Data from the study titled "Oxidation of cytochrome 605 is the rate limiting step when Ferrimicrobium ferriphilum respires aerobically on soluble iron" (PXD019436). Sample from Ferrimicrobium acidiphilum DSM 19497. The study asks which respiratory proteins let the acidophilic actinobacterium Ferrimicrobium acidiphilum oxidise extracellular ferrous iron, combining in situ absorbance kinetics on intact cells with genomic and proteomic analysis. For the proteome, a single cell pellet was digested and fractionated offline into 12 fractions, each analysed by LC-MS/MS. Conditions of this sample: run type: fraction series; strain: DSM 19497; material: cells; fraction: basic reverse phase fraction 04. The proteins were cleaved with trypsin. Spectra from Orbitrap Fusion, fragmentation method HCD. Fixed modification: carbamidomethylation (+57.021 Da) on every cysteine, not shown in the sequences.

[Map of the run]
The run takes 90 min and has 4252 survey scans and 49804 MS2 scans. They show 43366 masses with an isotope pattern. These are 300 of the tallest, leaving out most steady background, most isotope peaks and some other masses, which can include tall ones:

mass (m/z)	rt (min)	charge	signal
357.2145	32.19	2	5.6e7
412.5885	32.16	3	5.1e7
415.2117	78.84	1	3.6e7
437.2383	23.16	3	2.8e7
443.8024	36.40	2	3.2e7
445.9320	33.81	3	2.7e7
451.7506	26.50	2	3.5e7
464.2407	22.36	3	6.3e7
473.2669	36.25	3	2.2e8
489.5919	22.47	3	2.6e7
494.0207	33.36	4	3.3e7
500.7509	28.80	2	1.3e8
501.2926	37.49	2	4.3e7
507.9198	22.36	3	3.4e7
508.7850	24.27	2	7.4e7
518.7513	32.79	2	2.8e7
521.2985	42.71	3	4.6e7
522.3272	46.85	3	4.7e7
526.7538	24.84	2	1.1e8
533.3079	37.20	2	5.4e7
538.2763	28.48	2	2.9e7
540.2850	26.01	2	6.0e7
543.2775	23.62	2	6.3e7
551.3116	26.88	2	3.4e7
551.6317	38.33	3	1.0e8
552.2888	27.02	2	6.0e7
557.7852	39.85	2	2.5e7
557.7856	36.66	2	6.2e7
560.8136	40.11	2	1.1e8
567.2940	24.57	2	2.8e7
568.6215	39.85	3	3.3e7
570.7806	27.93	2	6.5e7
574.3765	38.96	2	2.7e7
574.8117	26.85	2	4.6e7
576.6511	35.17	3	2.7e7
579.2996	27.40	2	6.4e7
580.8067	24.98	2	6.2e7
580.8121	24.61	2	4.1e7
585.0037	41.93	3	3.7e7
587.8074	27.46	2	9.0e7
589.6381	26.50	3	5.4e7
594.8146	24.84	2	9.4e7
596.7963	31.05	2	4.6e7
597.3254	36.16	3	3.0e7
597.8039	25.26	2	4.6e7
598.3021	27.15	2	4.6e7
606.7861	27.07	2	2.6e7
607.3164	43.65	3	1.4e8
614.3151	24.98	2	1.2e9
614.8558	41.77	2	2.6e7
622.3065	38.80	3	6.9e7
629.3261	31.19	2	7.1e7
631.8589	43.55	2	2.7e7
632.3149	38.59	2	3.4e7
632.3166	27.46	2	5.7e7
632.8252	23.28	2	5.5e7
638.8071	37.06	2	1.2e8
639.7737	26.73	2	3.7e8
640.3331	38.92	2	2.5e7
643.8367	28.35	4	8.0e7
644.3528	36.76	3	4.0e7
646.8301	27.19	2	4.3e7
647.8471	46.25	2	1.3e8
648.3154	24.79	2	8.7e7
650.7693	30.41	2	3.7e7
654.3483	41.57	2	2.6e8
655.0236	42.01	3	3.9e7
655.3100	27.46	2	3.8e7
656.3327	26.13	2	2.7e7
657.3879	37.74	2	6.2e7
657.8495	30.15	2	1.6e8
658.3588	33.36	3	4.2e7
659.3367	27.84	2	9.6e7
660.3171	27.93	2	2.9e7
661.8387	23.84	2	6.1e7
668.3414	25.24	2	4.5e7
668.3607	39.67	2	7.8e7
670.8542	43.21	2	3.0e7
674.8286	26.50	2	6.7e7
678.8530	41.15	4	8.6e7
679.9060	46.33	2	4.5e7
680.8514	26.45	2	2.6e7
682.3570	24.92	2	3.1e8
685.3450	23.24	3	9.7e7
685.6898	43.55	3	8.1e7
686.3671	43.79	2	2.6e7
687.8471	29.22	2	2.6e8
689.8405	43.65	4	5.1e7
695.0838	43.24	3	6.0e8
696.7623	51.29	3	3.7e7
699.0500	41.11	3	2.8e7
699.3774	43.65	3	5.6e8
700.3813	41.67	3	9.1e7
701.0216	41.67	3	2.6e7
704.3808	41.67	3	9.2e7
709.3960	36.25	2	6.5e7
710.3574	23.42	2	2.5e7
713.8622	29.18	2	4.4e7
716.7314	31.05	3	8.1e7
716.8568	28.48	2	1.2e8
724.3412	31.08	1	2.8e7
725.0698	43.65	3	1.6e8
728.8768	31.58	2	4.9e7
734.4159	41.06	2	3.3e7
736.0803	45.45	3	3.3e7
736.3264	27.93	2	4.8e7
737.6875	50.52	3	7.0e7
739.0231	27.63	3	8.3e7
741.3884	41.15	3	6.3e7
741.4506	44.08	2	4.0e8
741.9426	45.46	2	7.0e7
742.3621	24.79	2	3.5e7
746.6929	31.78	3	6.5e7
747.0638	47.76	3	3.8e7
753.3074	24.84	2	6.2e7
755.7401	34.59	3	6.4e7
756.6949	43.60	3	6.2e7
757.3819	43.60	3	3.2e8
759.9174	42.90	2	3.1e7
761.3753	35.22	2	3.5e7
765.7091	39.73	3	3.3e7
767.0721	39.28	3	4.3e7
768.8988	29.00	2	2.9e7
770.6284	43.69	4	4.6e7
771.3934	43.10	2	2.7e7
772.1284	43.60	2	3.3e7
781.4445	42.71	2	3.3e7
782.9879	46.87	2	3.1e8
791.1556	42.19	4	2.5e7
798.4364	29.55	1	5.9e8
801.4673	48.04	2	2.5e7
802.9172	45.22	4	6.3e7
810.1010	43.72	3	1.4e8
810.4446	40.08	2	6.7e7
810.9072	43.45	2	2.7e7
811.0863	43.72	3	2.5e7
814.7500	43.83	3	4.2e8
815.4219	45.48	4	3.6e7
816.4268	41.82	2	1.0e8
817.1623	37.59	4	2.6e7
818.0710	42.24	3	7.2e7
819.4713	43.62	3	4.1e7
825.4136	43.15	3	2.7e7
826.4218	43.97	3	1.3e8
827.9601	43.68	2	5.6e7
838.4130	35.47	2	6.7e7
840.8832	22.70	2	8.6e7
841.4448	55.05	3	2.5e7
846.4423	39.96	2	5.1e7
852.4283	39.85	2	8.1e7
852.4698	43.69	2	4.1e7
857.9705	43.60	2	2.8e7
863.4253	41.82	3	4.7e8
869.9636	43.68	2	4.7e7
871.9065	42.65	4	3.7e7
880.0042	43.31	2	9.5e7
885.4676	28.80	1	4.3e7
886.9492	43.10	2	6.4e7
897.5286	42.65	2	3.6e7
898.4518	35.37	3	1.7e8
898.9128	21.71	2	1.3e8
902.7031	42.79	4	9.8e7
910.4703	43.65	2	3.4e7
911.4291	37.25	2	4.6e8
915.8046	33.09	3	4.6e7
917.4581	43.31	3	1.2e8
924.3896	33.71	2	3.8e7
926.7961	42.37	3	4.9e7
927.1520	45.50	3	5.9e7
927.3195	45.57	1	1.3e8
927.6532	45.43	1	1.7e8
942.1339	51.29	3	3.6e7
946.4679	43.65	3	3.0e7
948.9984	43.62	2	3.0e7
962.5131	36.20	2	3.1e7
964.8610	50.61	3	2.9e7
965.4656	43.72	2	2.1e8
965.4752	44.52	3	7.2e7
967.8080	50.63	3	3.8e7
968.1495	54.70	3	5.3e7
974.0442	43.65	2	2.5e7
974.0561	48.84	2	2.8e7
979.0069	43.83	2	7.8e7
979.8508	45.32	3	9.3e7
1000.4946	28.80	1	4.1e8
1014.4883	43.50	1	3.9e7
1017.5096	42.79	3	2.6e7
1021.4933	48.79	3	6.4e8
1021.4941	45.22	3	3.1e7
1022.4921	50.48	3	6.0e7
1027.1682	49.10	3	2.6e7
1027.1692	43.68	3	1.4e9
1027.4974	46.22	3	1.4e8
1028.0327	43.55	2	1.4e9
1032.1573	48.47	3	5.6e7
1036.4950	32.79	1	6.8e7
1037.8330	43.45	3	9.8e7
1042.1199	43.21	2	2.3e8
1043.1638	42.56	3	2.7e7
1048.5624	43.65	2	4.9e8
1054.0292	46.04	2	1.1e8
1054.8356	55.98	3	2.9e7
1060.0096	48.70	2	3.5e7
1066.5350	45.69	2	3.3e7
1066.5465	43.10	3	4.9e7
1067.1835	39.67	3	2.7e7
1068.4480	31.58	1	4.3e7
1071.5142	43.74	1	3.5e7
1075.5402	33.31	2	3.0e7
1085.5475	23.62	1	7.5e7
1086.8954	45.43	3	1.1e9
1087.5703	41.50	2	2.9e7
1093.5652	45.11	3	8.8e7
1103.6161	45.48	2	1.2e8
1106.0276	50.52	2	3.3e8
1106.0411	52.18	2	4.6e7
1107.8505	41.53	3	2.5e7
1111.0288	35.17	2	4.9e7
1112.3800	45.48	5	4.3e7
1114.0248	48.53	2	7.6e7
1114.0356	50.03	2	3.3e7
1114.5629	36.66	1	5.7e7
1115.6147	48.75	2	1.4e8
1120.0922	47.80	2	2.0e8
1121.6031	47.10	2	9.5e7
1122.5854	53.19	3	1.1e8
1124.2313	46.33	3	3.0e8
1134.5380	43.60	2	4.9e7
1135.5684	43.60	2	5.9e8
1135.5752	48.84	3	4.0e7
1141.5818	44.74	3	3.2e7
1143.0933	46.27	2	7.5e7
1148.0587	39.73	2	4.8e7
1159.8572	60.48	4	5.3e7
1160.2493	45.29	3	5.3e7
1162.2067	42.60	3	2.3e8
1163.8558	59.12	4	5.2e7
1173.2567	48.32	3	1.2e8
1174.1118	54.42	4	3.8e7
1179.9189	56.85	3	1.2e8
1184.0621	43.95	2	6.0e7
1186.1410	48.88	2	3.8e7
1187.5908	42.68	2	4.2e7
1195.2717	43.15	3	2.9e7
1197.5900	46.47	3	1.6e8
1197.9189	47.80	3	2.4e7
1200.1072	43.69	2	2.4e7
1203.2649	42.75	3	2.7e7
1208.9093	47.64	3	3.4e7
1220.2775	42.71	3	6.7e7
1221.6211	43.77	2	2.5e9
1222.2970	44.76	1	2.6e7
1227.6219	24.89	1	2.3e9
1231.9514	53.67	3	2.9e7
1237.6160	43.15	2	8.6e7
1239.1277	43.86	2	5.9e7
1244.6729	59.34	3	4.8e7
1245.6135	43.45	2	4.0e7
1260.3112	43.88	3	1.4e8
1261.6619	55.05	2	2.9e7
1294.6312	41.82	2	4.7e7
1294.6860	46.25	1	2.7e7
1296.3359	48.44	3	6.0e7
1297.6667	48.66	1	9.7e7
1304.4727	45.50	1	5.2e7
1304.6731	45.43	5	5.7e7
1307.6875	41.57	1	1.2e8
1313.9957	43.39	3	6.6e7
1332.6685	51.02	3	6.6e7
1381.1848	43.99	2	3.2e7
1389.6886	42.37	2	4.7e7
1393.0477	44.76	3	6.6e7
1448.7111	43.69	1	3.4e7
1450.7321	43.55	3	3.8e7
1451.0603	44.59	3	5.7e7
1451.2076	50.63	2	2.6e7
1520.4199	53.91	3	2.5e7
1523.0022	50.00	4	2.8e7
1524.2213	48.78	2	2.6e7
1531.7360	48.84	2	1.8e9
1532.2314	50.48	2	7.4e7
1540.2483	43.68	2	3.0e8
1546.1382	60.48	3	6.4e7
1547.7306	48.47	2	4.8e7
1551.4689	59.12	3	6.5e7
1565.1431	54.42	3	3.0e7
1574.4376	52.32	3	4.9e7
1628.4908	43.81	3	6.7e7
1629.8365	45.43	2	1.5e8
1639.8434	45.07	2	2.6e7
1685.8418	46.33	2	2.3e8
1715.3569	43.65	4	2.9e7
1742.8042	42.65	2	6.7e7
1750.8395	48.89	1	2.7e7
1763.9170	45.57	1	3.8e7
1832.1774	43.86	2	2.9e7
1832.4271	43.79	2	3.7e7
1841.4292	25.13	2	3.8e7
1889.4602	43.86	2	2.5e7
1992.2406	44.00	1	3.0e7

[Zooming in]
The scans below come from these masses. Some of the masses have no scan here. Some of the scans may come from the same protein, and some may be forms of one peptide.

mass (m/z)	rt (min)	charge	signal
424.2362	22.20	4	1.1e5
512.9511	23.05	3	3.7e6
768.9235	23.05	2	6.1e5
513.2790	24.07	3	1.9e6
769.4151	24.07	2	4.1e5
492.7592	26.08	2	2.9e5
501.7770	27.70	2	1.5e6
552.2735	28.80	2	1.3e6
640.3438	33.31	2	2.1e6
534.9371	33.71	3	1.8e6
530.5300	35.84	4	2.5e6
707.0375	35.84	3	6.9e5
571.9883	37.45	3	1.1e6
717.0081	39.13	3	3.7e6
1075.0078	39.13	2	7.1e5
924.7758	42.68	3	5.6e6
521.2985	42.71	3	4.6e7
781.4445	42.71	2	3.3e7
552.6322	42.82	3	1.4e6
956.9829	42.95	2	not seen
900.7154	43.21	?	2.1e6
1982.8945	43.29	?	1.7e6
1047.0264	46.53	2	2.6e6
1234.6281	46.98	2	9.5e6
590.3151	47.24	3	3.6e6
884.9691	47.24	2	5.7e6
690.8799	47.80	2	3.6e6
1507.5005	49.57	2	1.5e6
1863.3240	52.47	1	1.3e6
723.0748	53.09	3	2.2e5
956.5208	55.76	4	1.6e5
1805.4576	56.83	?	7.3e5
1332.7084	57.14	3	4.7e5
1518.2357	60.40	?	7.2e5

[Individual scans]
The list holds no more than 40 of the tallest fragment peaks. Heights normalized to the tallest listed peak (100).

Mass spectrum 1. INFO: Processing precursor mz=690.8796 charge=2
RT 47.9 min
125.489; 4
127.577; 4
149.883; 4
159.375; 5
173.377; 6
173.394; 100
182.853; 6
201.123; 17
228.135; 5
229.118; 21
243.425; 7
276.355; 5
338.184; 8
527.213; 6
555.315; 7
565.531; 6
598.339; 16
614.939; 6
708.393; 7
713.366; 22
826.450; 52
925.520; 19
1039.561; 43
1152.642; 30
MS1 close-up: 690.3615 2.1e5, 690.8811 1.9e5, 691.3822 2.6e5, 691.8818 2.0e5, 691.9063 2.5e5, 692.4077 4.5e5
Top candidate: VELNVLDFLYR (confidence 99%)
Protein: Long-chain-fatty-acid--CoA ligase (FEAC_01680, A0A0D8FYC7)
Peak assignments: 826.450: y6, 1039.561: y8, 1152.642: y9, 713.366: y5, 229.118: b2, 925.520: y7, 201.123: a2, 598.339: y4, 338.184: y2, 555.315: b5, 228.135: int(LN)

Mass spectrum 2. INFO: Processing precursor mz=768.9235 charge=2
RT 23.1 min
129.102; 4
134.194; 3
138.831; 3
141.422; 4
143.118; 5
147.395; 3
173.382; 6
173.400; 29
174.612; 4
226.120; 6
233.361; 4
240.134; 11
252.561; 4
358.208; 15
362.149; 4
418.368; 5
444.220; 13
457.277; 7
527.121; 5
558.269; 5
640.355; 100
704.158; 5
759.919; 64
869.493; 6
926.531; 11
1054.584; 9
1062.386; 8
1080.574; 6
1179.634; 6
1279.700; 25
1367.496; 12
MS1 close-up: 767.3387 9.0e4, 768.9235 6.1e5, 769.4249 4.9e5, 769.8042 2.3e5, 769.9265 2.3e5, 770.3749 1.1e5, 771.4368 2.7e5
Top candidate: EKPQQGQ[+0.9840]VLAVGPGK (confidence 85%); or something else (confidence 15%)
Protein: Co-chaperonin GroES (groS1, A0A0D8FX15)
Peak assignments: 640.355: y13++, 759.919: precursor-H2O++, 1279.700: y13, 358.208: y4, 926.531: y10, 240.134: b2-H2O, 1054.584: y11, 457.277: y5, 1080.574: b10, 1179.634: b11, 226.120: int(PQ), 129.102: y1-H2O

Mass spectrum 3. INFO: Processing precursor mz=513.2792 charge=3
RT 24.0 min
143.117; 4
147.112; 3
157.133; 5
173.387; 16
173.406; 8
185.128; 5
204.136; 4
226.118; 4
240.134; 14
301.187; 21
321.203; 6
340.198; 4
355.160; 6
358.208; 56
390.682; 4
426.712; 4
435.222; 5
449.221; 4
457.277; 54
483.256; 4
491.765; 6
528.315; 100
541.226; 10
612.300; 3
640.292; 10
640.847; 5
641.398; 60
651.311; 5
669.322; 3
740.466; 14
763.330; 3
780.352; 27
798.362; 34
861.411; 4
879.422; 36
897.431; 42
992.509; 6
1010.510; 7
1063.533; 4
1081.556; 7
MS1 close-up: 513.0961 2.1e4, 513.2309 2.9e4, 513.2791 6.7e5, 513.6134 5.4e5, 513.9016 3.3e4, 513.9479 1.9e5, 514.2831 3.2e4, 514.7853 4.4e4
Against scan 2, this peptide measures about 0.98 Da heavier. Recurring here: that scan's y4 and y5. Moved by the same mass, divided by the ion's charge: scan 2's b10 to 1081.556, y13++ to 640.847.
Top candidate: EKPQQ[+0.9840]GQ[+0.9840]VLAVGPGK (confidence 90%); or EKPQ[+0.9840]QGQ[+0.9840]VLAVGPGK (confidence 5%)
Protein: Co-chaperonin GroES (groS1, A0A0D8FX15)
Peak assignments (top candidate): 528.315: y6, 641.398: y7, 358.208: y4, 457.277: y5, 897.431: b8, 879.422: b8-H2O, 798.362: b7, 780.352: b7-H2O, 301.187: y3, 740.466: y8, 240.134: b2-H2O, 541.226: int(PQQ[+0.9840]GQ[+0.9840]), 640.292: int(PQQ[+0.9840]GQ[+0.9840]V), 1010.510: b9, 1081.556: b10, 321.203: y7++, 355.160: int(PQQ[+0.9840]), 992.509: b9-H2O, 651.311: b6-H2O, 640.847: y13++, 185.128: int(LA), 157.133: int(LA-CO), 340.198: y4-H2O, 226.118: int(PQ), 483.256: b4, 449.221: b8++, 204.136: y2, 1063.533: b10-H2O, 390.682: b7-H2O++, 612.300: b5, 147.112: y1, 669.322: b6

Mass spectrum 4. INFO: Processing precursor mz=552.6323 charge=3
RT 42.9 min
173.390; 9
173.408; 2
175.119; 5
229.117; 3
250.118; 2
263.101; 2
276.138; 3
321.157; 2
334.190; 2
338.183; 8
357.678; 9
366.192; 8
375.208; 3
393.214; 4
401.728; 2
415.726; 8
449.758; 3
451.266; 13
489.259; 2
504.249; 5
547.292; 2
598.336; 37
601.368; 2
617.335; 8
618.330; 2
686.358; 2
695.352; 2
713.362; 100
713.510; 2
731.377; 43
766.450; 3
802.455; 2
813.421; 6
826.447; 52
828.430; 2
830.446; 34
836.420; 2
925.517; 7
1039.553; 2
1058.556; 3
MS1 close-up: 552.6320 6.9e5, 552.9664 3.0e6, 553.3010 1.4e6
Compared with scan 1, the neutral mass is about 275.13 Da heavier. Shared peaks include that scan's y2, y4, y5, y6, y7 and y8. Shifted by that mass: that scan's b2 to 504.249 (b4 here), b5 to 830.446 (b7 here).
Top candidate: M[+15.9949]KVELNVLDFLYR (confidence 99%)
Protein: Long-chain-fatty-acid--CoA ligase (FEAC_01680, A0A0D8FYC7)
Peak assignments: 713.362: y5, 826.447: y6, 731.377: b6, 598.336: y4, 830.446: b7, 451.266: y3, 357.678: b6-NH3++, 617.335: b5, 415.726: b7++, 366.192: b6++, 338.183: y2, 925.517: y7, 813.421: b7-NH3, 175.119: y1, 504.249: b4, 1058.556: b9, 229.117: int(VE), 766.450: b7-CH4SO, 375.208: b3, 276.138: b2, 263.101: int(DF), 321.157: y2-NH3, 695.352: y5-H2O, 1039.553: y8, 802.455: a7

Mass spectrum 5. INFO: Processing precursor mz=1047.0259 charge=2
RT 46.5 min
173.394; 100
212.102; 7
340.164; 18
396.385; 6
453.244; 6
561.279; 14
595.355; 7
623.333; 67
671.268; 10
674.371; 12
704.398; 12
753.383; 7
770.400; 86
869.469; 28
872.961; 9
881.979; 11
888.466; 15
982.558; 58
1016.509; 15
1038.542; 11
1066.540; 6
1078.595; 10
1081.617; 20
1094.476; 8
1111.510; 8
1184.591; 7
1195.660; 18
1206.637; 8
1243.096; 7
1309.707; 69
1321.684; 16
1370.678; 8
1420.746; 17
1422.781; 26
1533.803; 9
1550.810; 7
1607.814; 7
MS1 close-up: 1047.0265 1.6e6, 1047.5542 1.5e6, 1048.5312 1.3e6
Top candidate: SDEPNQINNVLVFPGFFR (confidence 90%)
Protein: NAD-dependent malic enzyme (FEAC_08740, A0A0D8FVY8)
Peak assignments: 770.400: y6, 1309.707: y11, 623.333: y5, 982.558: y8, 869.469: y7, 1422.781: y12, 1081.617: y9, 340.164: int(PNQ), 1195.660: y10, 671.268: b6, 872.961: y15-NH3++, 1533.803: y13-NH3, 1094.476: b10-NH3, 1111.510: b10, 753.383: y6-NH3, 212.102: int(PN), 453.244: int(PNQI)

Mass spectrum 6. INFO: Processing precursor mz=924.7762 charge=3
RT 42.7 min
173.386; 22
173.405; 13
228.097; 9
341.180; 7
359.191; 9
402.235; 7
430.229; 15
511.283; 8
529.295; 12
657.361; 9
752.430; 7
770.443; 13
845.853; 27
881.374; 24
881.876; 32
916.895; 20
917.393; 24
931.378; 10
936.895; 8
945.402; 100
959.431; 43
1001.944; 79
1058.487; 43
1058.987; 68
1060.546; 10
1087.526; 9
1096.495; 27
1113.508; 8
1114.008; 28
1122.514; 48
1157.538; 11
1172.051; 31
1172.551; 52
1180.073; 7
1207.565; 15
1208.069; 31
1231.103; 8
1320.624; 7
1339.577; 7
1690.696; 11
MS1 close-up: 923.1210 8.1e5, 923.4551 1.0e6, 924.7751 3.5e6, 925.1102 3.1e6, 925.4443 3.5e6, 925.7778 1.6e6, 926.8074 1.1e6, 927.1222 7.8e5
Top candidate: ASSLAVQLLGAAGYMQDHPTEMYYR (confidence 99%)
Protein: Acyl-CoA dehydrogenase (mmgC3, A0A0D8FUZ2)
Peak assignments: 945.402: y16++, 1001.944: y17++, 1058.987: y18++ isotope, 1172.551: y20++ isotope, 1122.514: y19++, 959.431: y7, 1058.487: y18++, 881.876: y14++ isotope, 1208.069: y21++ isotope, 1172.051: y20++, 1114.008: y19-NH3++, 845.853: y13++, 1096.495: y8, 917.393: y15++ isotope, 881.374: y14++, 916.895: y15++, 430.229: b5, 1207.565: y21++, 770.443: b8, 529.295: b6, 1690.696: y13, 657.361: b7, 359.191: b4, 228.097: b3-H2O, 936.895: y16-NH3++, 511.283: b6-H2O, 1113.508: y19-H2O++, 752.430: b8-H2O, 341.180: b4-H2O, 1339.577: y10, 402.235: a5

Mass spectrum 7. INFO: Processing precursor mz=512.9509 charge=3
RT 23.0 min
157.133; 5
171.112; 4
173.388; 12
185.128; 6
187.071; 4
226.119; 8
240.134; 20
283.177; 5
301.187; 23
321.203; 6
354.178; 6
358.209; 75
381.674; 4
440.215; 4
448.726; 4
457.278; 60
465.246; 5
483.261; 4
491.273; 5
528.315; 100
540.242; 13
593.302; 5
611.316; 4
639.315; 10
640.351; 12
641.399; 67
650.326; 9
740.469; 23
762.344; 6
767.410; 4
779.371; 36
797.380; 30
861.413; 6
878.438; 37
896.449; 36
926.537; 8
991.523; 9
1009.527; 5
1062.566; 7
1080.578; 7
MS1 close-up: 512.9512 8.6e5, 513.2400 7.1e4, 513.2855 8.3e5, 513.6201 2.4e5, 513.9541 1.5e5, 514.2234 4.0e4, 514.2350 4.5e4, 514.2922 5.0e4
The same neutral mass as scan 2, in a different charge state and at about the same time. The peaks in common include scan 2's b10, y4, y5, y10 and y13++.
Top candidate: EKPQQGQ[+0.9840]VLAVGPGK (confidence 99%)
Protein: Co-chaperonin GroES (groS1, A0A0D8FX15)
Peak assignments: 528.315: y6, 358.209: y4, 641.399: y7, 457.278: y5, 878.438: b8-H2O, 779.371: b7-H2O, 896.449: b8, 797.380: b7, 740.469: y8, 301.187: y3, 240.134: b2-H2O, 540.242: int(PQQGQ[+0.9840]), 640.351: y13++, 639.315: int(PQQGQ[+0.9840]V), 650.326: b6-H2O, 991.523: b9-H2O, 926.537: y10, 226.119: int(PQ), 1080.578: b10, 1062.566: b10-H2O, 354.178: int(PQQ), 185.128: int(LA), 321.203: y7++, 465.246: b4-H2O, 283.177: y3-H2O, 1009.527: b9, 157.133: int(LA-CO), 593.302: b5-H2O, 448.726: b8++, 440.215: b8-NH3++, 187.071: int(GQ[+0.9840]), 611.316: b5, 171.112: int(AV), 483.261: b4

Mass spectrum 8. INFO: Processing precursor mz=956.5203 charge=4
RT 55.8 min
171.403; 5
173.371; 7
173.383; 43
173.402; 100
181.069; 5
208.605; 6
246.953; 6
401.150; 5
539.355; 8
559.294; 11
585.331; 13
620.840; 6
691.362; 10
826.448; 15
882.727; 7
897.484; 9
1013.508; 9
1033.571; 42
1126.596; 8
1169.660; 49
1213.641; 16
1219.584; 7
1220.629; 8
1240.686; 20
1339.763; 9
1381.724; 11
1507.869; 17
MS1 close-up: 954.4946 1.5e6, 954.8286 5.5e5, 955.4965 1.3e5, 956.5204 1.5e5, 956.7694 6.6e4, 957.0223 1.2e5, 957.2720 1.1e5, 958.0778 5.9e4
Top candidate: ALAAIVTEDELSPAYIVPTVFNPAVAPTIAQAVEAAAK at M+1 (confidence 90%)
Protein: NAD-dependent malic enzyme (FEAC_08740, A0A0D8FVY8)
Peak assignments: 1169.660: y12, 1033.571: y21++, 1240.686: y13, 1507.869: y16, 1213.641: b12, 585.331: y12++, 1381.724: b14, 1013.508: b10, 1339.763: y14, 539.355: b6, 1126.596: b11, 620.840: y13++

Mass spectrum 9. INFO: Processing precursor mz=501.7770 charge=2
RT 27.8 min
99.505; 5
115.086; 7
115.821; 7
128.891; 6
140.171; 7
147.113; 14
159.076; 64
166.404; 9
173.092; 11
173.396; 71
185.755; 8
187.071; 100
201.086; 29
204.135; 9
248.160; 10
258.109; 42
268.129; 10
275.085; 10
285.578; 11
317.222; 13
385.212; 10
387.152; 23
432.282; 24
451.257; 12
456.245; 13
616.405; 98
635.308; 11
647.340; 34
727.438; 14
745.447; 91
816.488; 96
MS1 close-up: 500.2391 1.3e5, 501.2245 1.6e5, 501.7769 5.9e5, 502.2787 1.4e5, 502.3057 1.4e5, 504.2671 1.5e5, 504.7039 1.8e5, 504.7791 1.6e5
Top candidate: DAAEIAAITK (confidence 99%)
Protein: Aminopeptidase YpdF (ypdF, A0A0D8FS76)
Peak assignments: 187.071: b2, 616.405: y6, 816.488: y8, 745.447: y7, 159.076: a2, 258.109: b3, 201.086: int(AE), 432.282: y4, 387.152: b4, 147.113: y1, 727.438: y7-H2O, 173.092: int(AE-CO), 248.160: y2, 385.212: int(AAEI)

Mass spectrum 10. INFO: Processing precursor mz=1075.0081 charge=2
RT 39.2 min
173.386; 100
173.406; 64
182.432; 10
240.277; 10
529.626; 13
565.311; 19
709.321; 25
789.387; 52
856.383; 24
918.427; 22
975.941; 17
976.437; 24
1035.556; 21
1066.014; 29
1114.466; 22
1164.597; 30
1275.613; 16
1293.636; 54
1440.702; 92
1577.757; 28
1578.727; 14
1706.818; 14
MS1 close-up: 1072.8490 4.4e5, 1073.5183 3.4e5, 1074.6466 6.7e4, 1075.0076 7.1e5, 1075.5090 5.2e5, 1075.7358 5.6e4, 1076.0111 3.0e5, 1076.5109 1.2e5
Top candidate: VVDEEHFEEEVELYVQR (confidence 99%)
Protein: 1,2-epoxyphenylacetyl-CoA isomerase (paaG1, A0A0D8FU83)
Peak assignments: 1440.702: y11, 1293.636: y10, 789.387: y12++, 1164.597: y9, 1066.014: precursor-H2O++, 1577.757: y12, 709.321: b6, 976.437: y15++ isotope, 856.383: b7, 1114.466: b9, 918.427: y14++, 1035.556: y8, 565.311: y4, 975.941: y15++, 1275.613: y10-H2O, 1706.818: y13

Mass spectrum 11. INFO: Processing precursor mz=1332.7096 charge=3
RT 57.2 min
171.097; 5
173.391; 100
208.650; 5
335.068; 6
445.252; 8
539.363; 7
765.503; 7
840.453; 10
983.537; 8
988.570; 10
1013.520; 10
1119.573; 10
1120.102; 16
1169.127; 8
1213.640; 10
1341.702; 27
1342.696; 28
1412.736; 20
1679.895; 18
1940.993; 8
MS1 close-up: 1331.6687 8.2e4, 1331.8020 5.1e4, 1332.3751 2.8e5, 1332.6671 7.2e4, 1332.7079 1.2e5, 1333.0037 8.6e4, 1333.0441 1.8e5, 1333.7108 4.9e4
Top candidate: ALAAIVTEDELSPAYIVPTVFNPAVAPTIAQAVEAAAKGD at M+2 (confidence 90%)
Protein: NAD-dependent malic enzyme (FEAC_08740, A0A0D8FVY8)
Peak assignments: 1342.696: y27++, 1341.702: y14, 1412.736: y15, 1679.895: y18, 1119.573: y23++, 840.453: y18++, 1013.520: b10, 1213.640: b12, 1169.127: y24++, 1940.993: y20, 539.363: b6

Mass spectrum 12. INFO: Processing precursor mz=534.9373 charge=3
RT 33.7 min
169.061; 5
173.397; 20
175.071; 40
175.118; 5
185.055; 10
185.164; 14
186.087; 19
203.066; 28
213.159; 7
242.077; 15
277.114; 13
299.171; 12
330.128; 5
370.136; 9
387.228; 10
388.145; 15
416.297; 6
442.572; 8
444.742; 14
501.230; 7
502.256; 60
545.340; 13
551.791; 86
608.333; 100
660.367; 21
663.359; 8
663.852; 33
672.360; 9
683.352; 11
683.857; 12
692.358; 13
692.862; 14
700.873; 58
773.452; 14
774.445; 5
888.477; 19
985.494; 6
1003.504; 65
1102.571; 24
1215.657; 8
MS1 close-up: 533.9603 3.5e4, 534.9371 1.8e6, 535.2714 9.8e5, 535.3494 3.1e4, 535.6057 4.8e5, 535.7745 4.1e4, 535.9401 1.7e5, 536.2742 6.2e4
Top candidate: DSGQLVDDLDEKLR (confidence 99%)
Protein: NUDIX domain protein (FEAC_12720, A0A0D8FXE7)
Peak assignments: 608.333: y10++, 551.791: y9++, 1003.504: y8, 502.256: y8++, 700.873: y12++, 175.071: a2, 663.852: y11-NH3++, 203.066: b2, 1102.571: y9, 660.367: y5, 186.087: int(GQ), 888.477: y7, 242.077: b3-H2O, 388.145: b4, 444.742: y7++, 185.164: int(LV-CO), 692.862: y12-NH3++ isotope, 773.452: y6, 545.340: y4, 692.358: y12-NH3++, 299.171: int(GQL), 185.055: b2-H2O, 387.228: y6++, 370.136: b4-H2O, 672.360: y11++, 1215.657: y10, 663.359: y11-H2O++, 501.230: b5, 213.159: int(LV), 416.297: y3, 985.494: y8-H2O, 330.128: int(VDD), 175.118: y1

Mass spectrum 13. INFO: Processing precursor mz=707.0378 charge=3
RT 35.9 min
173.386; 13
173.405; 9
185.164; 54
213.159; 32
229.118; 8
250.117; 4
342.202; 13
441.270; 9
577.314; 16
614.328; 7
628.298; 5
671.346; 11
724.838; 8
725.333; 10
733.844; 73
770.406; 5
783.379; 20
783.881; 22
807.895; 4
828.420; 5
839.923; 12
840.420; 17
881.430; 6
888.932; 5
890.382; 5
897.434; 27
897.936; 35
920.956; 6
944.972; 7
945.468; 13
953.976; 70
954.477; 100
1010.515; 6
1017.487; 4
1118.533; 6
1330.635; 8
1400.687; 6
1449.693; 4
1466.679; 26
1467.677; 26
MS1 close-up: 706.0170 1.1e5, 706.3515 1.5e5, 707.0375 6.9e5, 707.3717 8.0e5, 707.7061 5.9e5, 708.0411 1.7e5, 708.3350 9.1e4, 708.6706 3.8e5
Top candidate: VILDLVPNHTSSEHPWFK (confidence 99%)
Protein: Trehalose-6-phosphate hydrolase (treA, A0A0D8FQG3)
Peak assignments: 954.477: y16++ isotope, 733.844: y12++, 953.976: y16++, 185.164: a2, 897.936: y15++ isotope, 213.159: b2, 897.434: y15++, 1467.677: y12 isotope, 1466.679: y12, 783.881: y13++ isotope, 783.379: y13++, 840.420: y14++ isotope, 577.314: y4, 342.202: int(ILD), 945.468: y16-NH3++, 839.923: y14++, 725.333: y12-NH3++, 441.270: b4, 724.838: y12-H2O++, 229.118: int(LD), 944.972: y16-H2O++, 1118.533: y9, 1010.515: y17++, 628.298: y10++, 1017.487: y8

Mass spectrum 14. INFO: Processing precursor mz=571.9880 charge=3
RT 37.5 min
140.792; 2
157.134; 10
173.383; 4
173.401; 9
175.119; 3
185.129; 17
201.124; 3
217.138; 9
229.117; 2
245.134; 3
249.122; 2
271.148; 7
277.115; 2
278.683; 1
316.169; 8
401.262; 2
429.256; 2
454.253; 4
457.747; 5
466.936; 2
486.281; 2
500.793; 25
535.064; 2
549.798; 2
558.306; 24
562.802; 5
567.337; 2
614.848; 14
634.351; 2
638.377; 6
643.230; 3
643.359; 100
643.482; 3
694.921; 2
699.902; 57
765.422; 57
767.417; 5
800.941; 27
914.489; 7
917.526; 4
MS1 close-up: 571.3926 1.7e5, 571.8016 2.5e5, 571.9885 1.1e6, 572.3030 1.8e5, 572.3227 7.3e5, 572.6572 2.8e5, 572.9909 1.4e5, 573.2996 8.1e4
Top candidate: LAMLGLN[+0.9840]SMRPIVAAR (confidence 98%)
Protein: Acyl-CoA dehydrogenase (mmgC3, A0A0D8FUZ2)
Peak assignments: 643.359: y12++, 765.422: y14++, 699.902: y13++, 800.941: y15++, 500.793: y9++, 558.306: y10++, 185.129: b2, 614.848: y11++, 157.134: a2, 217.138: int(ML-CO), 316.169: b3, 201.124: int(LN[+0.9840]-CO), 245.134: int(ML), 175.119: y1, 229.117: int(LN[+0.9840]), 429.256: b4, 466.936: y13+++, 634.351: y12-H2O++, 486.281: b5, 549.798: y10-NH3++, 401.262: a4

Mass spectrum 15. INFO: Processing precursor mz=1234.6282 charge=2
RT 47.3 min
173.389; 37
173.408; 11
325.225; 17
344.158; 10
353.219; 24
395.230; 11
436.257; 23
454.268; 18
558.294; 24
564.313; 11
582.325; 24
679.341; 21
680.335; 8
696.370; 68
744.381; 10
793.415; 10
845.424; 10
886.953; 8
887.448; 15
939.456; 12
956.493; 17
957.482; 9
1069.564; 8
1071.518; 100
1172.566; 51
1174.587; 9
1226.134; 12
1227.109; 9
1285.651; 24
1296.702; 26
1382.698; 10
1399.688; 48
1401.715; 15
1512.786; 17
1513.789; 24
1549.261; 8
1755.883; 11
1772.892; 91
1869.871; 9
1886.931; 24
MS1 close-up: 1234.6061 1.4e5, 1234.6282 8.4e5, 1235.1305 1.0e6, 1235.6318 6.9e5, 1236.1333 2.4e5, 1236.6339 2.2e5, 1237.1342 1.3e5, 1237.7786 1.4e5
Top candidate: unidentified

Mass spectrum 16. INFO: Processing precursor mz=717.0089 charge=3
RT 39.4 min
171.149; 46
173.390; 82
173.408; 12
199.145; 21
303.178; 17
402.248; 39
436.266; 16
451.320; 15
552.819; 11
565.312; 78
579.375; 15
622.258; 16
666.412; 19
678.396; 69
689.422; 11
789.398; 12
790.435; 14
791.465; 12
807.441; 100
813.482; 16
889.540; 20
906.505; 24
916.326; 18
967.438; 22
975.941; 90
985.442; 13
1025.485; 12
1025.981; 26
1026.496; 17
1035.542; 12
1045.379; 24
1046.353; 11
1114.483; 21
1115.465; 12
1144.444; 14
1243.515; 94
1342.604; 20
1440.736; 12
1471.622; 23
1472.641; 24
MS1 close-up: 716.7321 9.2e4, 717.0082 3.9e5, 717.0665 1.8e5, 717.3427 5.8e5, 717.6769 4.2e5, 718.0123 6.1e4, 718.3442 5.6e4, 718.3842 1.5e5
The same neutral mass as scan 10, in a different charge state and at about the same time. Recurring here: that scan's b9, y4, y8, y12++ and y15++.
Top candidate: VVDEEHFEEEVELYVQR (confidence 99%)
Protein: 1,2-epoxyphenylacetyl-CoA isomerase (paaG1, A0A0D8FU83)
Peak assignments: 807.441: y6, 1243.515: b10, 975.941: y15++, 565.312: y4, 678.396: y5, 171.149: a2, 402.248: y3, 1025.981: y16++ isotope, 906.505: y7, 1471.622: b12, 967.438: y15-NH3++, 1114.483: b9, 199.145: b2, 1342.604: b11, 303.178: y2, 622.258: b10++, 985.442: b8, 1035.542: y8, 1025.485: y16++, 789.398: y12++

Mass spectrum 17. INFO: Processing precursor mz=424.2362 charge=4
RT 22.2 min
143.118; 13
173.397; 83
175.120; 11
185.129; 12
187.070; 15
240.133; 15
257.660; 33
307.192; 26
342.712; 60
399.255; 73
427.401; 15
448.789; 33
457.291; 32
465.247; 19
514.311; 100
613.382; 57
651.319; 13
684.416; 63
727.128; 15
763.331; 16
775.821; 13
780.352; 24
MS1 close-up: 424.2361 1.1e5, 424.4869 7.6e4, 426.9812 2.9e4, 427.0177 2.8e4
Against scan 3, the neutral mass is about 156.10 Da heavier. Shifted by that mass, divided by the ion's charge: that scan's y3 to 457.291 (y4 here), y4 to 514.311 (y5 here), y5 to 613.382 (y6 here), y6 to 684.416 (y7 here), y7++ to 399.255 (y8++ here).
Top candidate: EKPQQ[+0.9840]GQ[+0.9840]VLAVGPGKR (confidence 65%); or EKPQ[+0.9840]QGQ[+0.9840]VLAVGPGKR (confidence 15%); or EKPQ[+0.9840]Q[+0.9840]GQVLAVGPGKR (confidence 10%)
Protein: Co-chaperonin GroES (groS1, A0A0D8FX15)
Peak assignments (top candidate): 514.311: y5, 399.255: y8++, 684.416: y7, 342.712: y7++, 613.382: y6, 257.660: y5++, 448.789: y9++, 457.291: y4, 307.192: y6++, 780.352: b7-H2O, 465.247: b4-H2O, 187.070: int(Q[+0.9840]G), 240.133: b2-H2O, 185.129: int(LA), 175.120: y1

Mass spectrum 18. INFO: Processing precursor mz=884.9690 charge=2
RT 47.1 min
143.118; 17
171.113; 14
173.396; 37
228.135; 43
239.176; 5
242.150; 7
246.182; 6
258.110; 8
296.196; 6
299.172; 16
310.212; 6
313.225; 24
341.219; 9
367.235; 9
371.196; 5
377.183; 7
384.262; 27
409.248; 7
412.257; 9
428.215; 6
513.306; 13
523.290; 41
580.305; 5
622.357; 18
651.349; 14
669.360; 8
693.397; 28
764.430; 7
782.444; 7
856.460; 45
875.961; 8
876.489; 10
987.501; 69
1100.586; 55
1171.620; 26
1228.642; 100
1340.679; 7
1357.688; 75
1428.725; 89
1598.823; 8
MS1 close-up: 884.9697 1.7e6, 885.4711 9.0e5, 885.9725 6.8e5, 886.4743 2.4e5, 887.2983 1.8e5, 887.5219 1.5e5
Top candidate: GLGLAEGALMYAVNYVK (confidence 99%)
Protein: Acyl-CoA dehydrogenase (mmgC3, A0A0D8FUZ2)
Peak assignments: 1228.642: y11, 1428.725: y13, 1357.688: y12, 987.501: y8, 1100.586: y9, 856.460: y7, 228.135: b3, 523.290: y4, 693.397: y6, 384.262: a5, 1171.620: y10, 313.225: a4, 622.357: y5, 143.118: a2, 171.113: b2, 651.349: b8-H2O, 412.257: b5, 341.219: b4, 669.360: b8, 875.961: precursor-H2O++, 258.110: int(AEG), 1598.823: y15, 409.248: y3, 782.444: b9, 377.183: int(VNY), 764.430: b9-H2O, 242.150: int(GLA), 246.182: y2, 580.305: b7-H2O, 371.196: int(GLAE)

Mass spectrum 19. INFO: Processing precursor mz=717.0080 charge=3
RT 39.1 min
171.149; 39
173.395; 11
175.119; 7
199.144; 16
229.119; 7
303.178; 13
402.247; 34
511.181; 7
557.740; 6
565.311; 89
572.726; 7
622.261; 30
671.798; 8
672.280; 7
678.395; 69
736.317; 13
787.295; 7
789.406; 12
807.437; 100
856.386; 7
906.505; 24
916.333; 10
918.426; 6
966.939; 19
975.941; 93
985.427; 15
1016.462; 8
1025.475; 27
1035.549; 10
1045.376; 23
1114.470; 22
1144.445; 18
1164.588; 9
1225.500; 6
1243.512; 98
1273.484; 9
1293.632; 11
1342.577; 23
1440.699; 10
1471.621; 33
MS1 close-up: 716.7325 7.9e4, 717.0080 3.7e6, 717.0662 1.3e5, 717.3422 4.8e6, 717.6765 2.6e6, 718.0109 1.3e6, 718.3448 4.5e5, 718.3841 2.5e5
Same neutral mass as scan 10, at another charge and at about the same time. The peaks in common include that scan's b9, y4, y8, y9, y10, y11, y14++ and y15++.
Top candidate: VVDEEHFEEEVELYVQR (confidence 99%)
Protein: 1,2-epoxyphenylacetyl-CoA isomerase (paaG1, A0A0D8FU83)
Peak assignments: 807.437: y6, 1243.512: b10, 975.941: y15++, 565.311: y4, 678.395: y5, 171.149: a2, 402.247: y3, 1471.621: b12, 622.261: b10++, 1025.475: y16++, 906.505: y7, 1342.577: b11, 1114.470: b9, 966.939: y15-H2O++, 199.144: b2, 985.427: b8, 303.178: y2, 736.317: b12++, 1293.632: y10, 1035.549: y8, 1440.699: y11, 1164.588: y9, 671.798: b11++, 1016.462: y16-H2O++, 856.386: b7, 229.119: int(EV), 511.181: int(DEEH), 175.119: y1, 918.426: y14++, 557.740: b9++, 1225.500: b10-H2O

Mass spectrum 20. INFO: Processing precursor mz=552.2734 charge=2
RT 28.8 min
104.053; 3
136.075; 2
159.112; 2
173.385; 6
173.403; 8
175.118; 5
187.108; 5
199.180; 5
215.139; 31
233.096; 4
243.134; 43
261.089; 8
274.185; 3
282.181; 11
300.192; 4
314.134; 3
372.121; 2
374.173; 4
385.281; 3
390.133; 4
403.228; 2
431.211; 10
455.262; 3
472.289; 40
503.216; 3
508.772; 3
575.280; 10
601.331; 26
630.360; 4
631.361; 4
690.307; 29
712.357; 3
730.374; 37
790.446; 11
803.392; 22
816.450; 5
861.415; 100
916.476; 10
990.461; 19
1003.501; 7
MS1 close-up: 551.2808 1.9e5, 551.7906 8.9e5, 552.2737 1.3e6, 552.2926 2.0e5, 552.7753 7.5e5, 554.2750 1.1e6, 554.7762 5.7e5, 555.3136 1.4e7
Top candidate: LEMEEPSLR (confidence 99%)
Protein: 50S ribosomal protein L25 (rplY, A0A0D8FUX0)
Peak assignments: 861.415: y7, 243.134: b2, 472.289: y4, 730.374: y6, 215.139: a2, 601.331: y5, 990.461: y8, 431.211: y7++, 261.089: int(EM), 175.118: y1, 233.096: int(EM-CO), 390.133: int(EME), 374.173: b3, 712.357: y6-H2O, 503.216: b4, 455.262: y4-NH3, 314.134: int(EPS), 104.053: imm(M), 372.121: int(EME-H2O)

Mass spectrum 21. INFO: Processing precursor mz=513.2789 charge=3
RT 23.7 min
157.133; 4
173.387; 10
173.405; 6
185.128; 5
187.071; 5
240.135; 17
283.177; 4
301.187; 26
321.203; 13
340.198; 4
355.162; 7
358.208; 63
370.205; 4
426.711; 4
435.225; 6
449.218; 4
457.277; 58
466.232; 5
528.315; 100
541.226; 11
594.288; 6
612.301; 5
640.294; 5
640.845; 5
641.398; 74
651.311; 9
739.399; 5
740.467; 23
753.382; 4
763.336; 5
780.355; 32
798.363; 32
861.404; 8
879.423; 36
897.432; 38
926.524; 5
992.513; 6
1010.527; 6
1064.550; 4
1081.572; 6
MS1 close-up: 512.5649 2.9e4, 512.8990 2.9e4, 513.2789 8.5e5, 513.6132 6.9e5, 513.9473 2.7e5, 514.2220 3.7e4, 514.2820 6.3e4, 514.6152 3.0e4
The same precursor as scan 3 and at about the same time. A modification may sit on another residue here, which would move the fragments between the two sites. The peaks in common include that scan's y3, y4, y5, y6, y7, y7++, y8 and y13++.
Top candidate: EKPQ[+0.9840]QGQ[+0.9840]VLAVGPGK (confidence 75%); or EKPQQ[+0.9840]GQ[+0.9840]VLAVGPGK (confidence 20%)
Protein: Co-chaperonin GroES (groS1, A0A0D8FX15)
Peak assignments (top candidate): 528.315: y6, 641.398: y7, 358.208: y4, 457.277: y5, 897.432: b8, 879.423: b8-H2O, 798.363: b7, 780.355: b7-H2O, 301.187: y3, 740.467: y8, 240.135: b2-H2O, 321.203: y7++, 541.226: int(PQ[+0.9840]QGQ[+0.9840]), 651.311: b6-H2O, 355.162: int(PQ[+0.9840]Q), 594.288: b5-H2O, 992.513: b9-H2O, 466.232: b4-H2O, 926.524: y10, 640.845: y13++, 185.128: int(LA), 640.294: int(PQ[+0.9840]QGQ[+0.9840]V), 612.301: b5, 187.071: int(GQ[+0.9840]), 157.133: int(LA-CO), 283.177: y3-H2O, 449.218: b8++, 340.198: y4-H2O

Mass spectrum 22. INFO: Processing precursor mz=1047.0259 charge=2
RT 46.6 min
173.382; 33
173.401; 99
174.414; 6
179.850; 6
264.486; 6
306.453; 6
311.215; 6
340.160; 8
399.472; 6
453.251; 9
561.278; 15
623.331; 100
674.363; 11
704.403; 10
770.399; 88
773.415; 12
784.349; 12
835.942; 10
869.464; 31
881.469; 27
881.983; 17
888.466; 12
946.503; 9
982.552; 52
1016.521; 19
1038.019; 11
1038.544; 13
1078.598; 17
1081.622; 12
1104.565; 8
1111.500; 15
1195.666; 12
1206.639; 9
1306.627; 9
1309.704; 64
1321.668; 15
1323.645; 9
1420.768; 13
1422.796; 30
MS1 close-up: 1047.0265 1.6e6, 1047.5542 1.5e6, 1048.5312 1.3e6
The same precursor as scan 5 and at about the same time. Recurring here: scan 5's y5, y6, y7, y8, y9, y10, y11 and y12.
Top candidate: SDEPNQINNVLVFPGFFR (confidence 99%)
Protein: NAD-dependent malic enzyme (FEAC_08740, A0A0D8FVY8)
Peak assignments: 623.331: y5, 770.399: y6, 1309.704: y11, 982.552: y8, 869.464: y7, 1422.796: y12, 881.469: y15++, 1111.500: b10, 784.349: b7, 1195.666: y10, 1081.622: y9, 1038.019: precursor-H2O++, 1323.645: b12, 1306.627: b12-NH3, 340.160: int(PNQ)

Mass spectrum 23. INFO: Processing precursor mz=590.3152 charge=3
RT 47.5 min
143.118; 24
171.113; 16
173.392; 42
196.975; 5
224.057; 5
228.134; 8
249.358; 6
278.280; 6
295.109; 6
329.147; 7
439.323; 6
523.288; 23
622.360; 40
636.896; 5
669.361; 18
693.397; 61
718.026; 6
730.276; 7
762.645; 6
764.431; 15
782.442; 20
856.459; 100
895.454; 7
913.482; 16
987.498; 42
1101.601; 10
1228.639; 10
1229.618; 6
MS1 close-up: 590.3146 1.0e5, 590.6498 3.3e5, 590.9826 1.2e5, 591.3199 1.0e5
Same neutral mass as scan 18, in a different charge state and at about the same time. The peaks in common include scan 18's b8, b9, y4, y5, y6, y7, y8 and y11.
Top candidate: GLGLAEGALMYAVNYVK (confidence 99%)
Protein: Acyl-CoA dehydrogenase (mmgC3, A0A0D8FUZ2)
Peak assignments: 856.459: y7, 693.397: y6, 987.498: y8, 622.360: y5, 143.118: a2, 523.288: y4, 782.442: b9, 669.361: b8, 913.482: b10, 171.113: b2, 764.431: b9-H2O, 1228.639: y11, 228.134: b3, 329.147: int(AEGA)

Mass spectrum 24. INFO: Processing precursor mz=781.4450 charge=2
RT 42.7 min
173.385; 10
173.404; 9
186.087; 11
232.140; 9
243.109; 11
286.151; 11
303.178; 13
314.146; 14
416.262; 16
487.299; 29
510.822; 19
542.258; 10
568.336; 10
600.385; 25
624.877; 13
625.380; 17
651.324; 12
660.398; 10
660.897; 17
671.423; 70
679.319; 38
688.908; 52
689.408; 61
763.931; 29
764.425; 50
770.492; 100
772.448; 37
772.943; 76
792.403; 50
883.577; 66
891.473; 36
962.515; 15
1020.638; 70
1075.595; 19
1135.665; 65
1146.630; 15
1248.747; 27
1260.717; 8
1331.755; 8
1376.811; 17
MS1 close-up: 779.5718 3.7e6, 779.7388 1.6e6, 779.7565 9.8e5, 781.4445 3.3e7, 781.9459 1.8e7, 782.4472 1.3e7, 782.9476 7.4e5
Top candidate: GQGALDHLVALALAGR (confidence 99%)
Protein: N-acetylglucosaminyl-diphospho-decaprenol L-rhamnosyltransferase (wbbL1, A0A0D8FXU0)
Peak assignments: 770.492: y8, 772.943: precursor-NH3++, 671.423: y7, 1020.638: y10, 883.577: y9, 1135.665: y11, 689.408: y14++ isotope, 688.908: y14++, 792.403: b8, 679.319: b7, 772.448: precursor-H2O++, 891.473: b9, 487.299: y5, 1248.747: y12, 600.385: y6, 510.822: y10++, 1075.595: b11, 1376.811: y14, 625.380: y12++ isotope, 416.262: y4, 1146.630: b12, 962.515: b10, 314.146: b4, 303.178: y3, 624.877: y12++, 651.324: a7, 286.151: y3-NH3, 243.109: b3, 186.087: b2, 542.258: b6, 568.336: y11++, 660.398: y13++, 232.140: y2

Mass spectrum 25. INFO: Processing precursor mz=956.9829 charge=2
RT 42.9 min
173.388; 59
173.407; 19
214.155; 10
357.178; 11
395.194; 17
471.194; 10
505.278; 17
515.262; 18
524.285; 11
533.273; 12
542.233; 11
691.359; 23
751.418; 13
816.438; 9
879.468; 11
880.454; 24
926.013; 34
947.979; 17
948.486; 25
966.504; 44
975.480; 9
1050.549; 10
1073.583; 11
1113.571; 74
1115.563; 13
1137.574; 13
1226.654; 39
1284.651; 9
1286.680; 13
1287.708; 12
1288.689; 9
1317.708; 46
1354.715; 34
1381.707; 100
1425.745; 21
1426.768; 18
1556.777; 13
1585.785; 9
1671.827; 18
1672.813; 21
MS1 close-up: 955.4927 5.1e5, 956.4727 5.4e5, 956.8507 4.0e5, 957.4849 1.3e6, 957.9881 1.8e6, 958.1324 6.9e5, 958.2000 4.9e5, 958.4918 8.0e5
Top candidate: QLDMAQIFSQGGISVYR (confidence 99%)
Protein: N-acetylglucosaminyl-diphospho-decaprenol L-rhamnosyltransferase (wbbL1, A0A0D8FXU0)
Peak assignments: 1113.571: y10, 966.504: y9, 1226.654: y11, 1354.715: y12, 948.486: precursor-H2O++ isotope, 1425.745: y13, 1671.827: y15, 947.979: precursor-H2O++, 1556.777: y14, 751.418: y7, 879.468: y8, 542.233: b5-NH3, 357.178: b3, 524.285: y4, 214.155: a2, 471.194: b4-NH3

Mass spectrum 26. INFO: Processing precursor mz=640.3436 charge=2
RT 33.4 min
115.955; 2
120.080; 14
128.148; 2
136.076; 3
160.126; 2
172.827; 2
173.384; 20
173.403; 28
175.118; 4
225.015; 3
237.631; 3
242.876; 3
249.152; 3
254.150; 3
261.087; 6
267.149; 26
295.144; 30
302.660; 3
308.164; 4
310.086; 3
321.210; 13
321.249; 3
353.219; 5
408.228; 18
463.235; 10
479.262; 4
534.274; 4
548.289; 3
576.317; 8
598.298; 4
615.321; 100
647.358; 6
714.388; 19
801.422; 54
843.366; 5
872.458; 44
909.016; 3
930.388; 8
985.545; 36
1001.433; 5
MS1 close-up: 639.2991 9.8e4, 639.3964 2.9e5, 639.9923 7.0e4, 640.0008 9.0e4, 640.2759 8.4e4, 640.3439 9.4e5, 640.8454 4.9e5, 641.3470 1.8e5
Top candidate: FFLASVPSQQR (confidence 99%)
Protein: NUDIX domain protein (FEAC_12720, A0A0D8FXE7)
Peak assignments: 615.321: y5, 801.422: y7, 872.458: y8, 985.545: y9, 295.144: b2, 267.149: a2, 714.388: y6, 408.228: b3, 120.080: imm(F), 647.358: b6-H2O, 598.298: y5-NH3, 308.164: y5++, 479.262: b4, 175.118: y1, 548.289: b5-H2O

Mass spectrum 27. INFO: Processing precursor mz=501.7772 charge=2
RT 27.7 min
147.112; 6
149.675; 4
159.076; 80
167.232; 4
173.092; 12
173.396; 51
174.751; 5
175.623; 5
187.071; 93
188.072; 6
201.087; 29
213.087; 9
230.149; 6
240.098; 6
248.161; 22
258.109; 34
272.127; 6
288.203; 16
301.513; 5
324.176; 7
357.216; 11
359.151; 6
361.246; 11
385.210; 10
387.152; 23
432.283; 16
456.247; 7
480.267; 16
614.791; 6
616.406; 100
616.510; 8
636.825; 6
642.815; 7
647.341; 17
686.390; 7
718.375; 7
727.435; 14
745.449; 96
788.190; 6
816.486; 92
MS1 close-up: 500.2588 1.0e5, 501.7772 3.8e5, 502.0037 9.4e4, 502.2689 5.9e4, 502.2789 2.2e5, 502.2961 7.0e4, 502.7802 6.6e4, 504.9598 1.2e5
Same precursor as scan 9 and at about the same time. Shared peaks include scan 9's b3, b4, y1, y2, y4, y6, y7 and y8.
Top candidate: DAAEIAAITK (confidence 99%)
Protein: Aminopeptidase YpdF (ypdF, A0A0D8FS76)
Peak assignments: 616.406: y6, 745.449: y7, 187.071: b2, 816.486: y8, 159.076: a2, 258.109: b3, 201.087: int(AE), 387.152: b4, 248.161: y2, 432.283: y4, 727.435: y7-H2O, 173.092: int(AE-CO), 361.246: y3, 357.216: int(AAIT), 385.210: int(AAEI), 240.098: b3-H2O, 230.149: y2-H2O, 147.112: y1, 272.127: int(AAE), 188.072: b2 isotope

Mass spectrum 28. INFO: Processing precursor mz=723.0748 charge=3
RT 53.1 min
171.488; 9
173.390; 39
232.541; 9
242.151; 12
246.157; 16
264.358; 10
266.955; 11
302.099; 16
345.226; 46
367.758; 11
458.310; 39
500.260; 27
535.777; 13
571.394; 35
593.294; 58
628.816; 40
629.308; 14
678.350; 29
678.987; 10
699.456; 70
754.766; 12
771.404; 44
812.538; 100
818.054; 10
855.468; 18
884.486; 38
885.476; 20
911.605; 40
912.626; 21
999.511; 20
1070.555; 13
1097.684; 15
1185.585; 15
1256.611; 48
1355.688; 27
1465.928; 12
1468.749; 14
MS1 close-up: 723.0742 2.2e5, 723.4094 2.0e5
Top candidate: DLRGESLLDADAVLQLLVAR (confidence 99%)
Protein: DNA-directed DNA polymerase (FEAC_14310, A0A0D8FV29)
Peak assignments: 812.538: y7, 699.456: y6, 593.294: b11++, 1256.611: b12, 345.226: y3, 771.404: b7, 628.816: b12++, 911.605: y8, 458.310: y4, 884.486: b8, 571.394: y5, 678.350: b13++, 500.260: b9++, 1355.688: b13, 999.511: b9, 855.468: b16++, 302.099: int(DAD), 246.157: y2, 1097.684: y10, 1185.585: b11, 1468.749: b14, 535.777: b10++, 1070.555: b10, 242.151: int(LQ)

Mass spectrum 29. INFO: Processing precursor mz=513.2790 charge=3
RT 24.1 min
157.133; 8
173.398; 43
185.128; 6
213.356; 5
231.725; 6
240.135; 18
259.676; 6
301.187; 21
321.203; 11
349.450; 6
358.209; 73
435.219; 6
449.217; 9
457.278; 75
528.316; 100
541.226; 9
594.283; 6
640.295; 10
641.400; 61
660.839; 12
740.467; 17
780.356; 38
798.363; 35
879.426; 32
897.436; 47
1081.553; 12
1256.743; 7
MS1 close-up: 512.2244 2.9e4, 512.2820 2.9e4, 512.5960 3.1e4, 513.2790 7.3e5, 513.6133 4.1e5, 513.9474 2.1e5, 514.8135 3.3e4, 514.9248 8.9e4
Top candidate: EKPQ[+0.9840]QGQ[+0.9840]VLAVGPGK (confidence 35%); or EKPQQ[+0.9840]GQ[+0.9840]VLAVGPGK (confidence 35%); or EKPQ[+0.9840]Q[+0.9840]GQVLAVGPGK (confidence 20%)
Protein: Co-chaperonin GroES (groS1, A0A0D8FX15)
Peak assignments (top candidate): 528.316: y6, 457.278: y5, 358.209: y4, 641.400: y7, 897.436: b8, 780.356: b7-H2O, 798.363: b7, 879.426: b8-H2O, 301.187: y3, 240.135: b2-H2O, 740.467: y8, 1081.553: b10, 321.203: y7++, 640.295: int(PQ[+0.9840]QGQ[+0.9840]V), 541.226: int(PQ[+0.9840]QGQ[+0.9840]), 449.217: b8++, 157.133: int(LA-CO), 594.283: b5-H2O, 185.128: int(LA)

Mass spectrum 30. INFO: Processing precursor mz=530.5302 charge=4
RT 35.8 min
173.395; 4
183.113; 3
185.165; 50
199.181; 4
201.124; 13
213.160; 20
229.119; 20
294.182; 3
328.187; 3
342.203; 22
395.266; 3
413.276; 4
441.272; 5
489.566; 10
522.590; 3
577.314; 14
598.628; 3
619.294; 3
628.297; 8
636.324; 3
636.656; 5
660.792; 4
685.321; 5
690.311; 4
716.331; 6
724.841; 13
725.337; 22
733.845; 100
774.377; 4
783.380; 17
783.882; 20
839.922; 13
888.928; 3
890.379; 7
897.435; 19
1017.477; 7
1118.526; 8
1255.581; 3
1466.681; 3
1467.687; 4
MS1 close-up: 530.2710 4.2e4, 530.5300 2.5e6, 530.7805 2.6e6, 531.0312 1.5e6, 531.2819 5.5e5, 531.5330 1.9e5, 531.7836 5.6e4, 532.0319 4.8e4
The same neutral mass as scan 13, at another charge and at about the same time. Recurring here: that scan's y8, y9, y10++, y12, y12++, y13++, y14++ and y15++.
Top candidate: VILDLVPNHTSSEHPWFK (confidence 99%)
Protein: Trehalose-6-phosphate hydrolase (treA, A0A0D8FQG3)
Peak assignments: 733.845: y12++, 185.165: a2, 725.337: y12-NH3++, 342.203: int(ILD), 213.160: b2, 229.119: int(LD), 783.882: y13++ isotope, 897.435: y15++, 783.380: y13++, 577.314: y4, 201.124: int(LD-CO), 724.841: y12-H2O++, 839.922: y14++, 489.566: y12+++, 628.297: y10++, 1118.526: y9, 1017.477: y8, 685.321: y11++, 441.272: b4, 636.656: y16+++ isotope, 413.276: a4, 1467.687: y12 isotope, 774.377: y13-H2O++, 1255.581: y10, 328.187: int(DLV), 888.928: y15-NH3++, 1466.681: y12, 522.590: y13+++, 294.182: y2, 619.294: y10-H2O++, 598.628: y15+++, 636.324: y16+++

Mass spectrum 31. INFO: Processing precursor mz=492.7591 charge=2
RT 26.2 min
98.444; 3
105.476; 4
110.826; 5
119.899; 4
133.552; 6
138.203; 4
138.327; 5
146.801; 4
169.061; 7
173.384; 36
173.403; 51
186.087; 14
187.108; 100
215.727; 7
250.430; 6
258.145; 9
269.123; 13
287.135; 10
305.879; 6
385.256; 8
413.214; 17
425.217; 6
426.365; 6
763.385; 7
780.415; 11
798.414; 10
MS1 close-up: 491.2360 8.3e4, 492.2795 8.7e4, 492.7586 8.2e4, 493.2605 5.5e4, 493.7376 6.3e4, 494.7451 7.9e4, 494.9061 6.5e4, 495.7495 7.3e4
Top candidate: GQTVGLGNAPA (confidence 80%); or something else (confidence 20%)
Protein: N-acetylglucosaminyl-diphospho-decaprenol L-rhamnosyltransferase (wbbL1, A0A0D8FXU0), if the peptide is right
Peak assignments: 187.108: y2, 186.087: b2, 269.123: b3-H2O, 287.135: b3, 798.414: b9, 258.145: y3, 169.061: b2-NH3, 425.217: b5-H2O

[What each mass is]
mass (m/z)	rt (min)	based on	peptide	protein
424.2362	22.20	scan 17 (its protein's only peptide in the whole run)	EKPQQ[+0.9840]GQ[+0.9840]VLAVGPGKR (site uncertain)	groS1 (rests on one peptide)
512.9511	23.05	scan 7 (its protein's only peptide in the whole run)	EKPQQGQ[+0.9840]VLAVGPGK	groS1 (rests on one peptide)
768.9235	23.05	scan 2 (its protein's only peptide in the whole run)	EKPQQGQ[+0.9840]VLAVGPGK	groS1 (rests on one peptide)
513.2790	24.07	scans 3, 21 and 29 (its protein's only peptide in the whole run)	EKPQQ[+0.9840]GQ[+0.9840]VLAVGPGK (site uncertain)	groS1 (rests on one peptide)
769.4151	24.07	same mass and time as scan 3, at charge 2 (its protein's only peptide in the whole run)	EKPQQ[+0.9840]GQ[+0.9840]VLAVGPGK (site uncertain)	groS1 (rests on one peptide)
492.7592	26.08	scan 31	GQTVGLGNAPA (uncertain)	wbbL1, if the peptide is right
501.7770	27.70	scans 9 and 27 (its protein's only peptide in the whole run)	DAAEIAAITK	ypdF (rests on one peptide)
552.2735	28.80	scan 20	LEMEEPSLR	rplY
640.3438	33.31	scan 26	FFLASVPSQQR	NUDIX domain protein (A0A0D8FXE7)
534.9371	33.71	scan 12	DSGQLVDDLDEKLR	NUDIX domain protein (A0A0D8FXE7)
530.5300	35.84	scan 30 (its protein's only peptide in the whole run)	VILDLVPNHTSSEHPWFK	treA (rests on one peptide)
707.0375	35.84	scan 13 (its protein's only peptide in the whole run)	VILDLVPNHTSSEHPWFK	treA (rests on one peptide)
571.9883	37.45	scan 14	LAMLGLN[+0.9840]SMRPIVAAR	mmgC3
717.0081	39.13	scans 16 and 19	VVDEEHFEEEVELYVQR	paaG1
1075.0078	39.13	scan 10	VVDEEHFEEEVELYVQR	paaG1
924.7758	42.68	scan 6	ASSLAVQLLGAAGYMQDHPTEMYYR	mmgC3
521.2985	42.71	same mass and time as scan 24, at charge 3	GQGALDHLVALALAGR	wbbL1
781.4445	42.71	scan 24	GQGALDHLVALALAGR	wbbL1
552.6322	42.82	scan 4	M[+15.9949]KVELNVLDFLYR	Long-chain-fatty-acid--CoA ligase (A0A0D8FYC7)
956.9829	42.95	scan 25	QLDMAQIFSQGGISVYR	wbbL1
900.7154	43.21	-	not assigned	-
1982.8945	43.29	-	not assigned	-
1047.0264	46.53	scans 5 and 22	SDEPNQINNVLVFPGFFR	NAD-dependent malic enzyme (A0A0D8FVY8)
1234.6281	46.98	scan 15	not assigned	-
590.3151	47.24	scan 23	GLGLAEGALMYAVNYVK	mmgC3
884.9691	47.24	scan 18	GLGLAEGALMYAVNYVK	mmgC3
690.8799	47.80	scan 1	VELNVLDFLYR	Long-chain-fatty-acid--CoA ligase (A0A0D8FYC7)
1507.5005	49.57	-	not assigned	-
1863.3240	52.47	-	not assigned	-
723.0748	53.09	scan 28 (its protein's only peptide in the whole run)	DLRGESLLDADAVLQLLVAR	DNA-directed DNA polymerase (A0A0D8FV29) (rests on one peptide)
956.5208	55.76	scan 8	ALAAIVTEDELSPAYIVPTVFNPAVAPTIAQAVEAAAK at M+1	NAD-dependent malic enzyme (A0A0D8FVY8)
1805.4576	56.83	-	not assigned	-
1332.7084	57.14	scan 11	ALAAIVTEDELSPAYIVPTVFNPAVAPTIAQAVEAAAKGD at M+2	NAD-dependent malic enzyme (A0A0D8FVY8)
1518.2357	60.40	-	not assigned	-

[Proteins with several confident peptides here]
- Scans 1 and 4: 2 peptides of Long-chain-fatty-acid--CoA ligase (FEAC_01680, A0A0D8FYC7). These scans cover residues 1-13 of its 515 residues.
- Scans 2, 3, 7, 17, 21 and 29: 2 peptides of Co-chaperonin GroES (groS1, A0A0D8FX15). These scans cover residues 33-48 of its 97 residues.
- Scans 5, 8, 11 and 22: 3 peptides of NAD-dependent malic enzyme (FEAC_08740, A0A0D8FVY8). These scans cover residues 383-400 and 421-460 of its 460 residues.
- Scans 6, 14, 18 and 23: 3 peptides of Acyl-CoA dehydrogenase (mmgC3, A0A0D8FUZ2). These scans cover residues 237-269 and 336-360 of its 391 residues.
- Scans 12 and 26: 2 peptides of NUDIX domain protein (FEAC_12720, A0A0D8FXE7). These scans cover residues 95-108 and 157-167 of its 274 residues.
- Scans 24 and 25: 2 peptides of N-acetylglucosaminyl-diphospho-decaprenol L-rhamnosyltransferase (wbbL1, A0A0D8FXU0). These scans cover residues 822-837 and 874-890 of its 961 residues. Scan 31 may belong here too.